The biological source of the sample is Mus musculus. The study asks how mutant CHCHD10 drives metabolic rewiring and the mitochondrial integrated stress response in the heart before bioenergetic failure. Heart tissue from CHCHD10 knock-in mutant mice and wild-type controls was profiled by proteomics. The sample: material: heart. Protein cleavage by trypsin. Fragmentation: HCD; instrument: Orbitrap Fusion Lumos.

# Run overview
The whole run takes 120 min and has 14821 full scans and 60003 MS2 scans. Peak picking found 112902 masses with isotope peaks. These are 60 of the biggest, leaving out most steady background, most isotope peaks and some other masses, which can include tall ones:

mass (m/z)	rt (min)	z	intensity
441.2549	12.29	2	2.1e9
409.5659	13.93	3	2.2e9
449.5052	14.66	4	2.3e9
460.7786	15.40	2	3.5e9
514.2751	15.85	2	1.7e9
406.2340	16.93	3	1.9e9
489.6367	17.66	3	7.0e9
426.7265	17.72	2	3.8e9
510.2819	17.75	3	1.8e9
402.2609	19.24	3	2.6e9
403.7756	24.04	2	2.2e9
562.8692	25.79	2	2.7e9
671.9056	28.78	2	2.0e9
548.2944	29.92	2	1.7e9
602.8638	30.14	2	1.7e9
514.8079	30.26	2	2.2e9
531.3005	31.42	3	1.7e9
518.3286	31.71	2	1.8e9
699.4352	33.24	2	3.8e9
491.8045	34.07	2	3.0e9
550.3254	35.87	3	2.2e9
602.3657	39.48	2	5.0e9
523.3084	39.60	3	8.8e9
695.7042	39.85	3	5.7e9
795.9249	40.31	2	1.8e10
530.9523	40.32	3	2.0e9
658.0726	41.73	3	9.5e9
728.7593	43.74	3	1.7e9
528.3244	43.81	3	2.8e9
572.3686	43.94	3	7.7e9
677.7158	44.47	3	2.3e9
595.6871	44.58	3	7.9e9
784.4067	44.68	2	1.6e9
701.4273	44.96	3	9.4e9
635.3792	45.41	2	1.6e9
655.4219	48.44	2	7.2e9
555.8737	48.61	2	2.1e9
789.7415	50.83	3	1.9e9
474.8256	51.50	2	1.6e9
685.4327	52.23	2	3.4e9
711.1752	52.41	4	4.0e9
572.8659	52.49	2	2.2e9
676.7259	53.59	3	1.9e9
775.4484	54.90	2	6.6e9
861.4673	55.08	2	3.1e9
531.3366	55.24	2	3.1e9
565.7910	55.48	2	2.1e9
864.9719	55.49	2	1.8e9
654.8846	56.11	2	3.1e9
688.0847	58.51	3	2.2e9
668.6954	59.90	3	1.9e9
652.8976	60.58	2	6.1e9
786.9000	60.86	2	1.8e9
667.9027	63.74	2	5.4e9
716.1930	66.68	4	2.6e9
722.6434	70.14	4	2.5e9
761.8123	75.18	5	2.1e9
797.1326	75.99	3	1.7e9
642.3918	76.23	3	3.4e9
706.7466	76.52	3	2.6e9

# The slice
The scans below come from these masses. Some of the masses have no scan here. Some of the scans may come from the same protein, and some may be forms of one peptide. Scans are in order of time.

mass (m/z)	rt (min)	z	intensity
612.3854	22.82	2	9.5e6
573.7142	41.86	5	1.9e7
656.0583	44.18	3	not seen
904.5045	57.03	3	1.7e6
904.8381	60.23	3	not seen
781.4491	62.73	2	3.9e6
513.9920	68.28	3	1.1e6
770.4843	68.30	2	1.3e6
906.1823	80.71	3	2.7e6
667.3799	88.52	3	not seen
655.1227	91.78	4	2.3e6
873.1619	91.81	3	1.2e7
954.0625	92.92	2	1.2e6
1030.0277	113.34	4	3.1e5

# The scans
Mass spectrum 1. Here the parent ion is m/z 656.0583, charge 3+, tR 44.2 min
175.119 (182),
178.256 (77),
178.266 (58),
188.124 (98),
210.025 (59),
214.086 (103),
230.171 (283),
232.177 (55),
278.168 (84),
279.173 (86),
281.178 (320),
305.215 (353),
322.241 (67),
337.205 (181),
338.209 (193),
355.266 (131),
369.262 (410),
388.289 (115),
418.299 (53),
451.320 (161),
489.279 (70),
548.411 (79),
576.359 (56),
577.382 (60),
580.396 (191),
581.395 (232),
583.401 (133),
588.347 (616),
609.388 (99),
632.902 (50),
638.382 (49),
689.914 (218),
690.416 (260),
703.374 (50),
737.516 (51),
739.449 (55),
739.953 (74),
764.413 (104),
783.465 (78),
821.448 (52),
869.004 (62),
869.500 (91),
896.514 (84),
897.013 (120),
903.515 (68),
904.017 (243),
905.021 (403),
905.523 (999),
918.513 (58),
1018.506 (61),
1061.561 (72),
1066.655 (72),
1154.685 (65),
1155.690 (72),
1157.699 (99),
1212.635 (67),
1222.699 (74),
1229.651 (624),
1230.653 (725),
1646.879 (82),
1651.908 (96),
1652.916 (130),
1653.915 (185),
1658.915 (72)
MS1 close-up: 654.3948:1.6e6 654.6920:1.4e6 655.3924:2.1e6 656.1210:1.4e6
Peak annotations: 175.12 (y(1) +R) | 489.28 (y(4) +SLN) | 588.35 (y(5) +V) | 703.37 (y(6) +D) | 1061.56 (y(10)) | 1229.65 (y(12) +PA) | 737.52 (b(1) +(+304.21)-K(+304.21)) | 369.26 (b(1)^2+) | 689.91 (b(8)^2+) | 739.45 (b(9)^2+ +V) | 1212.64 (y(12)-NH3) | 305.22 (whole tag) | 690.42 (b(8)^2+ isotope) | 739.95 (b(9)^2+ isotope) | 1230.65 (y(12) isotope)
Sequences that fit:
1) (+304.21)-K(+304.21)PASGTLDVSLNR | 0.99

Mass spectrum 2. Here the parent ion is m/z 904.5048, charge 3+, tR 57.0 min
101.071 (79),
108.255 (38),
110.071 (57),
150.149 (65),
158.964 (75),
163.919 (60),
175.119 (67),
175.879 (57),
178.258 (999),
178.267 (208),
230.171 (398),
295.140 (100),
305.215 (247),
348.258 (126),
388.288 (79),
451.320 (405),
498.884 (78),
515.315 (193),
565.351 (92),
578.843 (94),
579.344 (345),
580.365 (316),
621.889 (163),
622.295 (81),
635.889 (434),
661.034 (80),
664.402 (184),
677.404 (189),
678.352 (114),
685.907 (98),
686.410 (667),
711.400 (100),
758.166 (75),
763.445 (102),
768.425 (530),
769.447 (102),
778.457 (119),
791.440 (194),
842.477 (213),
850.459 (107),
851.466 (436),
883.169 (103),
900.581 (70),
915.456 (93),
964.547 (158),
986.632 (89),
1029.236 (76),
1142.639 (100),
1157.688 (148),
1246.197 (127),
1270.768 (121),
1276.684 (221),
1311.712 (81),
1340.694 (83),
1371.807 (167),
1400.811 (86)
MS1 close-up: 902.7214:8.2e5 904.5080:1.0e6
Peak annotations: 451.32 (y(1) +K(+304.21)) | 580.37 (y(2) +E) | 711.40 (y(3) +M) | 768.43 (y(4) +G) | 915.46 (y(5) +M(+15.99)) | 1340.69 (y(9)) | 900.58 (b(2) +(+304.21)-YK(+304.21)) | 515.32 (b(3)^2+ +E) | 1157.69 (b(4) +Q) | 579.34 (b(4)^2+) | 1270.77 (b(5) +L) | 635.89 (b(5)^2+) | 1371.81 (b(6) +T) | 686.41 (b(6)^2+) | 778.46 (b(8)^2+ +PS) | 842.48 (b(9)^2+ +Q) | 851.47 (y(5)-CH4SO) | 964.55 (y(6)-CH4SO) | 1276.68 (y(9)-CH4SO) | 677.40 (b(6)-H2O^2+) | 769.45 (b(8)-H2O^2+) | 883.17 (precursor-CH4SO^3+) | 101.07 (immonium Q) | 305.22 (whole tag)
Sequences that fit:
1) (+304.21)-YK(+304.21)EQLTPSQLM(+15.99)GMEK(+304.21) | 0.99

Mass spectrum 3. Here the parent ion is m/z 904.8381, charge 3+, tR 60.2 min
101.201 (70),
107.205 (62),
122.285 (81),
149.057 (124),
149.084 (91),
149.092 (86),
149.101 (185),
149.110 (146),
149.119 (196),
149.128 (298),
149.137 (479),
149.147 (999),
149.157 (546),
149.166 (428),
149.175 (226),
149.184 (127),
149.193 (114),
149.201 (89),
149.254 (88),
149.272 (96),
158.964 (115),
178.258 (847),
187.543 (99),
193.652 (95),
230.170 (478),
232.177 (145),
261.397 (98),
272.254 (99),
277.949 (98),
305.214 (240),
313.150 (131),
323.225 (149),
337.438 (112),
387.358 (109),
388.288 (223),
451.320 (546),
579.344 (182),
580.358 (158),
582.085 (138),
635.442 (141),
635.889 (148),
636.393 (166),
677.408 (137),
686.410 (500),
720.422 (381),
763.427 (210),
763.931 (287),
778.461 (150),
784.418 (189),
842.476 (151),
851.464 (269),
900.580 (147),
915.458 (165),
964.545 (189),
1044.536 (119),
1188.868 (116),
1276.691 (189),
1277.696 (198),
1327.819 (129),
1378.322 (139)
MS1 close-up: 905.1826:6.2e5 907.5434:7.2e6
Peak annotations: 451.32 (y(1) +K(+304.21)) | 580.36 (y(2) +E) | 784.42 (y(4) +GM(+15.99)) | 915.46 (y(5) +M) | 900.58 (b(2) +(+304.21)-YK(+304.21)) | 579.34 (b(4)^2+ +EQ) | 635.89 (b(5)^2+ +L) | 686.41 (b(6)^2+ +T) | 778.46 (b(8)^2+ +PS) | 842.48 (b(9)^2+ +Q) | 964.55 (b(11)^2+ +LM) | 720.42 (y(4)-CH4SO) | 851.46 (y(5)-CH4SO) | 1276.69 (y(9)-CH4SO) | 677.41 (b(6)-H2O^2+) | 313.15 (internal PSQ) | 305.21 (whole tag) | 636.39 (b(5)^2+ isotope) | 1277.70 (y(9)-CH4SO isotope)
Sequences that fit:
1) (+304.21)-YK(+304.21)EQLTPSQLMGM(+15.99)EK(+304.21) with an M+1 precursor | 0.98

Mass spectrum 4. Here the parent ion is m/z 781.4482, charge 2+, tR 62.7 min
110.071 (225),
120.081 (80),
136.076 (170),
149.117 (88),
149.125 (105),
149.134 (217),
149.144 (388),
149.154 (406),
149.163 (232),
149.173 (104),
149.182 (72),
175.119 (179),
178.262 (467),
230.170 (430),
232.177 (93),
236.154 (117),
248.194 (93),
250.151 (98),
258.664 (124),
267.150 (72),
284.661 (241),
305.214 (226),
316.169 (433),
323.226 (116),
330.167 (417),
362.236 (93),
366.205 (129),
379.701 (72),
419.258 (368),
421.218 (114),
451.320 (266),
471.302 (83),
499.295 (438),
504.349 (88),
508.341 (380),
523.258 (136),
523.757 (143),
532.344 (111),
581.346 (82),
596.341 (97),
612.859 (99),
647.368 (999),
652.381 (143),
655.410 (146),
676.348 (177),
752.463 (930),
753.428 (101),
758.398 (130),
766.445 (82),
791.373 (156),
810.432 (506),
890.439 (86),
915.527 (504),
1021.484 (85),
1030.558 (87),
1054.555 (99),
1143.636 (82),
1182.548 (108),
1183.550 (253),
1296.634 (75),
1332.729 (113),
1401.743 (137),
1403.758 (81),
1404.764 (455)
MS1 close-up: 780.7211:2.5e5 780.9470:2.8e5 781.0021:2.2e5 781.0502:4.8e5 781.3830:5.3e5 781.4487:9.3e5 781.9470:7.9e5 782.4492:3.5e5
Peak annotations: 451.32 (y(1) +K(+304.21)) | 508.34 (y(2) +G) | 655.41 (y(3) +F) | 752.46 (y(4) +P) | 915.53 (y(5) +Y) | 1030.56 (y(6) +D) | 1143.64 (y(7) +L) | 419.26 (b(1) +(+304.21)-N) | 532.34 (b(2) +L) | 647.37 (b(3) +D) | 810.43 (b(4) +Y) | 1054.56 (b(6) +PF) | 504.35 (a(2)) | 120.08 (immonium F) | 136.08 (immonium Y) | 305.21 (whole tag)
Sequences that fit:
1) (+304.21)-NLDYPFGK(+304.21) | 0.99

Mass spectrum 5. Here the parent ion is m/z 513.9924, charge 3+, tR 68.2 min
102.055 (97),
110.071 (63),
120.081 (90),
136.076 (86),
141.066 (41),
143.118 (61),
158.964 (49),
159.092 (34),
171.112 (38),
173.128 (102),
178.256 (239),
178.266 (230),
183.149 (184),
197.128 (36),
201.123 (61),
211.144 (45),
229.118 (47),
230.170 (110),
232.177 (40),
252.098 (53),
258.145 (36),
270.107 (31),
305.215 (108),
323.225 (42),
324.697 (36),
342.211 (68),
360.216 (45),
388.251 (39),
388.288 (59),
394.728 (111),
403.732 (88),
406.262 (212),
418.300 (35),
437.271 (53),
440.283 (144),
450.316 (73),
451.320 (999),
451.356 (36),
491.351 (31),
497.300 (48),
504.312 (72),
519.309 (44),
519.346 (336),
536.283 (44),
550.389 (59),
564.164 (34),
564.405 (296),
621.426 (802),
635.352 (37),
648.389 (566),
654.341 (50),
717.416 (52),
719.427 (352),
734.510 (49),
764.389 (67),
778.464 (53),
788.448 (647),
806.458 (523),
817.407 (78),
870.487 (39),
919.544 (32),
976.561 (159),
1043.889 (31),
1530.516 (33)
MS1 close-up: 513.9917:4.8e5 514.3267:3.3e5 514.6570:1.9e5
Peak annotations: 451.32 (y(1) +K(+304.21)) | 564.41 (y(2) +L) | 621.43 (y(3) +G) | 734.51 (y(4) +L) | 406.26 (b(1) +(+304.21)-T) | 519.35 (b(2) +L) | 648.39 (b(3) +E) | 719.43 (b(4) +A) | 806.46 (b(5) +S) | 919.54 (b(6) +L) | 976.56 (b(7) +G) | 788.45 (b(5)-H2O) | 491.35 (a(2)) | 778.46 (a(5)) | 143.12 (internal LG-CO) | 171.11 (internal LG) | 173.13 (internal SL-CO) | 201.12 (internal SL) | 258.15 (internal SLG) | 102.06 (immonium E) | 305.22 (whole tag)
Sequences that fit:
1) (+304.21)-TLEASLGLK(+304.21) | 0.99

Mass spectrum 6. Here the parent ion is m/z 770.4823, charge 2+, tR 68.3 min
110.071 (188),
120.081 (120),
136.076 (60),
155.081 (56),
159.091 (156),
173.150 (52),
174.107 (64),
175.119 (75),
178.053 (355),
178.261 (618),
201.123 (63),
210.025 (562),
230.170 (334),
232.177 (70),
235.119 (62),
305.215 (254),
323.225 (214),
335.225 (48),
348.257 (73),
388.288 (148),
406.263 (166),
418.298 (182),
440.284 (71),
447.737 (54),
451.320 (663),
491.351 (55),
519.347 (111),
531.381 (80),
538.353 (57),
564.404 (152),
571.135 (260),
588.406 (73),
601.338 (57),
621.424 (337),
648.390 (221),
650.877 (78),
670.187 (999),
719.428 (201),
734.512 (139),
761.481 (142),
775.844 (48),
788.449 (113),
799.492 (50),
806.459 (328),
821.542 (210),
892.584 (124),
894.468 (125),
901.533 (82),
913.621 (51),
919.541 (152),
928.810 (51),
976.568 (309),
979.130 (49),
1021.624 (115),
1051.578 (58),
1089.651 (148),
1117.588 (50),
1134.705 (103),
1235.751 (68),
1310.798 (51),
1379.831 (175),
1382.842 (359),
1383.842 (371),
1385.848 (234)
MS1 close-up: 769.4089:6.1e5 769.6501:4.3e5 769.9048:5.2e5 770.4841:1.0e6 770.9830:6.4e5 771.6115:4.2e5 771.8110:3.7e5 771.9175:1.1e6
The same neutral mass as scan 5, in a different charge state and at about the same time. Recurring here: scan 5's b(4), b(5), b(6), b(7), y(1), y(2), y(3) and y(4).
Peak annotations: 451.32 (y(1) +K(+304.21)) | 564.40 (y(2) +L) | 621.42 (y(3) +G) | 734.51 (y(4) +L) | 821.54 (y(5) +S) | 892.58 (y(6) +A) | 1021.62 (y(7) +E) | 1134.71 (y(8) +L) | 406.26 (b(1) +(+304.21)-T) | 519.35 (b(2) +L) | 648.39 (b(3) +E) | 719.43 (b(4) +A) | 806.46 (b(5) +S) | 919.54 (b(6) +L) | 976.57 (b(7) +G) | 1089.65 (b(8) +L) | 788.45 (b(5)-H2O) | 901.53 (b(6)-H2O) | 491.35 (a(2)) | 761.48 (precursor-H2O^2+) | 305.22 (whole tag)
Sequences that fit:
1) (+304.21)-TLEASLGLK(+304.21) | 0.99

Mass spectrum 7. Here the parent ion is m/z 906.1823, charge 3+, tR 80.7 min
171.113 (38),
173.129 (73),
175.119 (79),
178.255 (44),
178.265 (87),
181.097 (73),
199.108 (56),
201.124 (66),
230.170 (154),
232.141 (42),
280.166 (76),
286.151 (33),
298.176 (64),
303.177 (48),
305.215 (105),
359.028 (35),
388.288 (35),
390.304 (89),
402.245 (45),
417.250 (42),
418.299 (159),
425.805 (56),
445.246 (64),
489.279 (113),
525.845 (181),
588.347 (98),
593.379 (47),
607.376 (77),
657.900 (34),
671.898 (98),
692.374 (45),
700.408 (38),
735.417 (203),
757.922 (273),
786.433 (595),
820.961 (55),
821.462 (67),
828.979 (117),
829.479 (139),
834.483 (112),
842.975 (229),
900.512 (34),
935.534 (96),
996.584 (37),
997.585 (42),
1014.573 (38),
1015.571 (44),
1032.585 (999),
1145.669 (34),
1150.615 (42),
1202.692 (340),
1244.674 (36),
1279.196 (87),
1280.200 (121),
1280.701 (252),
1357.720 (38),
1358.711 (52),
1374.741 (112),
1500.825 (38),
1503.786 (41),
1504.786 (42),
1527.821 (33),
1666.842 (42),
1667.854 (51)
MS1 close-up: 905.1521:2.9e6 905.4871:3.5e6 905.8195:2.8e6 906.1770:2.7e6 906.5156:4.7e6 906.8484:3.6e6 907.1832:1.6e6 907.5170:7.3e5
Peak annotations: 175.12 (y(1) +R) | 232.14 (y(2) +G) | 303.18 (y(3) +A) | 402.25 (y(4) +V) | 489.28 (y(5) +S) | 588.35 (y(6) +V) | 735.42 (y(7) +F) | 834.48 (y(8) +V) | 935.53 (y(9) +T) | 1032.59 (y(10) +P) | 1145.67 (y(11) +I) | 1202.69 (y(12) +G) | 1374.74 (y(14) +GD) | 1503.79 (y(15) +E) | 1666.84 (y(16) +Y) | 418.30 (b(1) +(+304.21)-I) | 425.81 (b(2)^2+ +K(+304.21)) | 525.85 (b(4)^2+ +AE) | 607.38 (b(5)^2+ +Y) | 671.90 (b(6)^2+ +E) | 700.41 (b(7)^2+ +G) | 757.92 (b(8)^2+ +D) | 786.43 (b(9)^2+ +G) | 842.98 (b(10)^2+ +I) | 286.15 (y(3)-NH3) | 1014.57 (y(10)-H2O) | 1357.72 (y(14)-NH3) | 390.30 (a(1)) | 171.11 (internal GI) | 173.13 (internal TV-CO) | 181.10 (internal PT-H2O) | 199.11 (internal PT) | 201.12 (internal TV) | 280.17 (internal PTV-H2O) | 298.18 (internal PTV) | 445.25 (internal PTVF) | 305.22 (whole tag) | 1015.57 (y(10)-H2O isotope) | 1504.79 (y(15) isotope) | 1667.85 (y(16) isotope)
Sequences that fit:
1) (+304.21)-IK(+304.21)AEYEGDGIPTVFVSVAGR | 0.99

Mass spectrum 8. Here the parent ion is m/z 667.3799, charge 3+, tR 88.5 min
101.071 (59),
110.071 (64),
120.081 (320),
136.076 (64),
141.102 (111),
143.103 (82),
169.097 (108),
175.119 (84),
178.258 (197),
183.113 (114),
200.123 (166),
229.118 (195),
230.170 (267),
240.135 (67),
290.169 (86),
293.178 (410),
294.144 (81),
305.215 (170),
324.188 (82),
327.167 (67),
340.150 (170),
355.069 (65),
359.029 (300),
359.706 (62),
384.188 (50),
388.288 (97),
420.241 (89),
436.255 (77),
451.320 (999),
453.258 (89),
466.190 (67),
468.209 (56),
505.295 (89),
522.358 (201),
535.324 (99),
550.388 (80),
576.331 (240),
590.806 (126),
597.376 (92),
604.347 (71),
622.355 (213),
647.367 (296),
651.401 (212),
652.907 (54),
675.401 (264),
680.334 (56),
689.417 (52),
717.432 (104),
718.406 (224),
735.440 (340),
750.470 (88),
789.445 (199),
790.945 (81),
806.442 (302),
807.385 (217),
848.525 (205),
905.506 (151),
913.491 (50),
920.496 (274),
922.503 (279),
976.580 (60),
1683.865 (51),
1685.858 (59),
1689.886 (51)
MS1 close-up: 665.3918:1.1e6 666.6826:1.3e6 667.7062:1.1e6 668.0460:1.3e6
Peak annotations: 175.12 (y(1) +R) | 466.19 (y(3) +MC(+57.02)) | 807.39 (y(6) +LVE) | 790.95 (y(10)^2+) | 420.24 (b(1) +(+304.21)-D) | 597.38 (b(5)^2+) | 305.22 (whole tag)
Sequences that fit:
1) (+304.21)-DILK(+304.21)DLVEMC(+57.02)R | 0.90

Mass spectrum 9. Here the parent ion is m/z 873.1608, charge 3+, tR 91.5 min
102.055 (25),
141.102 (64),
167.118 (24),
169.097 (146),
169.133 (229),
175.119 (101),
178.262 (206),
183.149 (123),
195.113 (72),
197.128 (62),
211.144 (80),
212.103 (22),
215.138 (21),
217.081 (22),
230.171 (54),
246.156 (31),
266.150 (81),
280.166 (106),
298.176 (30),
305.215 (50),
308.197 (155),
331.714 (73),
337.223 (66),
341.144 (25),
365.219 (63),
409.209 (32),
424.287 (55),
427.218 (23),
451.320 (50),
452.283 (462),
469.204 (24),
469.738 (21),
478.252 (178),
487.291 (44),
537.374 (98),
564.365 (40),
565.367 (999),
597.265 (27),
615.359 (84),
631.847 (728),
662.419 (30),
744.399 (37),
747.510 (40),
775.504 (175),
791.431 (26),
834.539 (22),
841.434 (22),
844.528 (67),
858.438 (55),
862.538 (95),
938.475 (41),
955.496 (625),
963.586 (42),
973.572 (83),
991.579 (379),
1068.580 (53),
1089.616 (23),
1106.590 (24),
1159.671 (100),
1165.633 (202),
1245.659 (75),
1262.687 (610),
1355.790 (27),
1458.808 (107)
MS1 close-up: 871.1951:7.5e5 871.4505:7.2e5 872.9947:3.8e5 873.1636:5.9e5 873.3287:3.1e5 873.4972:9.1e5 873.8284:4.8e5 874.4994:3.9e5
Peak annotations: 175.12 (y(1) +R) | 246.16 (y(2) +A) | 615.36 (y(5) +QQL) | 744.40 (y(6) +E) | 858.44 (y(7) +N) | 955.50 (y(8) +P) | 478.25 (y(8)^2+) | 1068.58 (y(9) +I) | 1165.63 (y(10) +P) | 1262.69 (y(11) +P) | 631.85 (y(11)^2+) | 1458.81 (y(13) +PV) | 452.28 (b(1) +(+304.21)-F) | 565.37 (b(2) +I) | 662.42 (b(3) +P) | 775.50 (b(4) +L) | 862.54 (b(5) +S) | 991.58 (b(6) +E) | 1159.67 (b(8) +PA) | 1355.79 (b(10) +PV) | 938.48 (y(8)-NH3) | 469.74 (y(8)-NH3^2+) | 1245.66 (y(11)-NH3) | 844.53 (b(5)-H2O) | 973.57 (b(6)-H2O) | 424.29 (a(1)) | 537.37 (a(2)) | 747.51 (a(4)) | 834.54 (a(5)) | 963.59 (a(6)) | 141.10 (internal PA-CO) | 167.12 (internal PP-CO) | 169.10 (internal PA) | 169.13 (internal PV-CO) | 183.15 (internal IP-CO) | 195.11 (internal PP) | 197.13 (internal PV) | 211.14 (internal IP) | 212.10 (internal PN) | 217.08 (internal SE) | 266.15 (internal PAP) | 280.17 (internal PLS-H2O) | 298.18 (internal PLS) | 308.20 (internal PPI) | 341.14 (internal PNE) | 365.22 (internal PAPV) | 427.22 (internal PLSE) | 469.20 (internal PNEQ) | 597.27 (internal PNEQQ) | 102.06 (immonium E) | 305.22 (whole tag)
Sequences that fit:
1) (+304.21)-FIPLSEPAPVPPIPNEQQLAR | 0.99

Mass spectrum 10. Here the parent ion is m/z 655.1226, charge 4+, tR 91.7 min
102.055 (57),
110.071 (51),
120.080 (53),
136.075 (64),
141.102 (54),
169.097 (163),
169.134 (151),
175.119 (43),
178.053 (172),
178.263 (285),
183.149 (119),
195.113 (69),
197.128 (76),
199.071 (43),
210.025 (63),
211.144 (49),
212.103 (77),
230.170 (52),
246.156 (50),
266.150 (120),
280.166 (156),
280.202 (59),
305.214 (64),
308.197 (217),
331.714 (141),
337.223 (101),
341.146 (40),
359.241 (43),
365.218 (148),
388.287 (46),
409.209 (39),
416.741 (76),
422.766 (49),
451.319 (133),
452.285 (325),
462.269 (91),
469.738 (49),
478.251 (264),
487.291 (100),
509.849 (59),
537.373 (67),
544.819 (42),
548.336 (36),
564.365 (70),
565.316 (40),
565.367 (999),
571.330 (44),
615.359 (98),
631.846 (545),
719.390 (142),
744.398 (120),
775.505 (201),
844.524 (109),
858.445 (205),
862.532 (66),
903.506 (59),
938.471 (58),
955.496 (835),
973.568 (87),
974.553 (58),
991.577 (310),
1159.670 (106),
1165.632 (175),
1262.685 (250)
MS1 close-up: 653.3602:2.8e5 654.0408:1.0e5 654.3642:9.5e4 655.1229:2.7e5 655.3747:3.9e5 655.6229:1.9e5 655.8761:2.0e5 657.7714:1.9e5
Same neutral mass as scan 9, at another charge and at about the same time. The peaks in common include scan 9's y(5), y(6), y(7), y(8), y(8)^2+, y(10), y(11) and y(11)^2+.
Peak annotations: 175.12 (y(1) +R) | 246.16 (y(2) +A) | 359.24 (y(3) +L) | 615.36 (y(5) +QQ) | 744.40 (y(6) +E) | 858.45 (y(7) +N) | 955.50 (y(8) +P) | 478.25 (y(8)^2+) | 1165.63 (y(10) +PI) | 1262.69 (y(11) +P) | 631.85 (y(11)^2+) | 452.29 (b(1) +(+304.21)-F) | 565.37 (b(2) +I) | 775.51 (b(4) +PL) | 862.53 (b(5) +S) | 991.58 (b(6) +E) | 1159.67 (b(8) +PA) | 938.47 (y(8)-NH3) | 469.74 (y(8)-NH3^2+) | 844.52 (b(5)-H2O) | 973.57 (b(6)-H2O) | 537.37 (a(2)) | 141.10 (internal PA-CO) | 169.10 (internal PA) | 169.13 (internal PV-CO) | 183.15 (internal IP-CO) | 195.11 (internal PP) | 197.13 (internal PV) | 211.14 (internal IP) | 212.10 (internal PN) | 266.15 (internal PAP) | 308.20 (internal PPI) | 341.15 (internal PNE) | 365.22 (internal PAPV) | 462.27 (internal PAPVP) | 102.06 (immonium E) | 120.08 (immonium F) | 305.21 (whole tag)
Sequences that fit:
1) (+304.21)-FIPLSEPAPVPPIPNEQQLAR | 0.99

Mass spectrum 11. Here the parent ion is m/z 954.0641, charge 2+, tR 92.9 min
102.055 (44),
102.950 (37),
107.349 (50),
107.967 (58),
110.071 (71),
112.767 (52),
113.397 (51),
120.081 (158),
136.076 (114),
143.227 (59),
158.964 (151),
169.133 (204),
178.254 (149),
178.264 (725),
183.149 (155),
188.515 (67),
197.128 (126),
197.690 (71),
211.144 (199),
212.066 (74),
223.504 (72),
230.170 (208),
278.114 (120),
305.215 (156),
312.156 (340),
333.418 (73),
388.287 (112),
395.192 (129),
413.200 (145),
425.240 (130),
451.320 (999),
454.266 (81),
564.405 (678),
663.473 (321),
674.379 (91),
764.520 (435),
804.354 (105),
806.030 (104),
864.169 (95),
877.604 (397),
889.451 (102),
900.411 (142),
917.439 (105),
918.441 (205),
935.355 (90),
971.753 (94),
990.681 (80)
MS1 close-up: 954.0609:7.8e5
Peak annotations: 451.32 (y(1) +K(+304.21)) | 564.41 (y(2) +L) | 663.47 (y(3) +V) | 764.52 (y(4) +T) | 877.60 (y(5) +L) | 990.68 (y(6) +I) | 211.14 (b(2) +IP) | 425.24 (b(4) +VD) | 917.44 (b(8)) | 900.41 (b(8)-NH3) | 183.15 (a(2)) | 169.13 (internal PV-CO) | 197.13 (internal PV) | 278.11 (internal YN) | 312.16 (internal PVD) | 413.20 (internal PVDT) | 136.08 (immonium Y) | 305.22 (whole tag)
Sequences that fit:
1) IPVDTYNNILTVLK(+304.21) | 0.99

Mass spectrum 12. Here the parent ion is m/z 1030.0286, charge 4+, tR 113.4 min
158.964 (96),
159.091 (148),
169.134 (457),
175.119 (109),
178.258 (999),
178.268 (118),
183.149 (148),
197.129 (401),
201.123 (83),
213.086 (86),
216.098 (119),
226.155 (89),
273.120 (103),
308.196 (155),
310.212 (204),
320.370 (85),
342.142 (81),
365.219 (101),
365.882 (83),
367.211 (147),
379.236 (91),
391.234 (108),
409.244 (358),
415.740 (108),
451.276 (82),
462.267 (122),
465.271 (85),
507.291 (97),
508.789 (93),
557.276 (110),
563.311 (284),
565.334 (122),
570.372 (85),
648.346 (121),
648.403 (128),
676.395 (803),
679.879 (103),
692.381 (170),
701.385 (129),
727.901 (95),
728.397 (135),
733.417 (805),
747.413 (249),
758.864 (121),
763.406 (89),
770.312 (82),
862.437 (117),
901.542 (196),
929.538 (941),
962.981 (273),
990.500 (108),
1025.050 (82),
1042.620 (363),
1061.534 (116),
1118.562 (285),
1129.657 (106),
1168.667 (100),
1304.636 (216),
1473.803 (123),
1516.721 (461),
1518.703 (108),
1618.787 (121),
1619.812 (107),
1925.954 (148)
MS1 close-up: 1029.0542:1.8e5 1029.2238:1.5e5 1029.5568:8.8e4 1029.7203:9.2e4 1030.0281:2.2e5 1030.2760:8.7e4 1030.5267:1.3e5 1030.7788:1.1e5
Peak annotations: 175.12 (y(1) +R) | 462.27 (y(4) +SSL) | 648.35 (y(5) +W) | 747.41 (y(6) +V) | 862.44 (y(7) +D) | 990.50 (y(8) +Q) | 1061.53 (y(9) +A) | 1118.56 (y(10) +G) | 1304.64 (y(11) +W) | 1516.72 (y(13) +PD) | 758.86 (y(13)^2+) | 962.98 (y(17)^2+) | 563.31 (b(3) +(+304.21)-SNG) | 676.40 (b(4) +L) | 733.42 (b(5) +G) | 929.54 (b(7) +PV) | 1042.62 (b(8) +L) | 1129.66 (b(9) +S) | 1168.67 (b(10)-H2O) | 648.40 (a(4)) | 901.54 (a(7)) | 169.13 (internal PV-CO) | 197.13 (internal PV) | 201.12 (internal LS) | 213.09 (internal PD) | 216.10 (internal NT) | 273.12 (internal GNT) | 308.20 (internal PPI) | 310.21 (internal PVL) | 409.24 (internal PPIT) | 557.28 (internal PVISC(+57.02)) | 159.09 (immonium W)
Sequences that fit:
1) (+304.21)-SNGLGPVLSGNTAYPVISC(+57.02)PPITPDWGAQDVWSSLR with an M+1 precursor | 0.90

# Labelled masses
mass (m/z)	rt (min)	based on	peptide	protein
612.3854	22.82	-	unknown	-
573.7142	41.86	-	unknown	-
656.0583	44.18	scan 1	(+304.21)-K(+304.21)PASGTLDVSLNR	Cops8
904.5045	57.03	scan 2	(+304.21)-YK(+304.21)EQLTPSQLM(+15.99)GMEK(+304.21)	Tfam
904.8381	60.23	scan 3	(+304.21)-YK(+304.21)EQLTPSQLMGM(+15.99)EK(+304.21) with an M+1 precursor	Tfam
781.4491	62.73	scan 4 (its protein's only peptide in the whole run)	(+304.21)-NLDYPFGK(+304.21)	Naaa (rests on one peptide)
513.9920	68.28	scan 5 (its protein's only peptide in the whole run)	(+304.21)-TLEASLGLK(+304.21)	Tor1aip1 (rests on one peptide)
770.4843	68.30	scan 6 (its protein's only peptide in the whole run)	(+304.21)-TLEASLGLK(+304.21)	Tor1aip1 (rests on one peptide)
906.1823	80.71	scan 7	(+304.21)-IK(+304.21)AEYEGDGIPTVFVSVAGR	Paics
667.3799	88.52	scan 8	(+304.21)-DILK(+304.21)DLVEMC(+57.02)R	Vps35
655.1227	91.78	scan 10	(+304.21)-FIPLSEPAPVPPIPNEQQLAR	Cops8
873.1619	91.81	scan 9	(+304.21)-FIPLSEPAPVPPIPNEQQLAR	Cops8
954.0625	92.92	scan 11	IPVDTYNNILTVLK(+304.21)	Vps35
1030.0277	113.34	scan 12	(+304.21)-SNGLGPVLSGNTAYPVISC(+57.02)PPITPDWGAQDVWSSLR with an M+1 precursor	Paics

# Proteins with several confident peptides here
- Scans 1, 9 and 10: 2 peptides of COP9 signalosome complex subunit 8 (Cops8, Q8VBV7). These scans cover residues 166-199 of its 209 residues.
- Scans 7 and 12: 2 peptides of Bifunctional phosphoribosylaminoimidazole carboxylase/phosphoribosylaminoimidazole succinocarboxamide synthetase (Paics, Q9DCL9). These scans cover residues 312-367 of its 425 residues.
- Scans 8 and 11: 2 peptides of Vacuolar protein sorting-associated protein 35 (Vps35, Q9EQH3). These scans cover residues 128-138 and 404-417 of its 796 residues.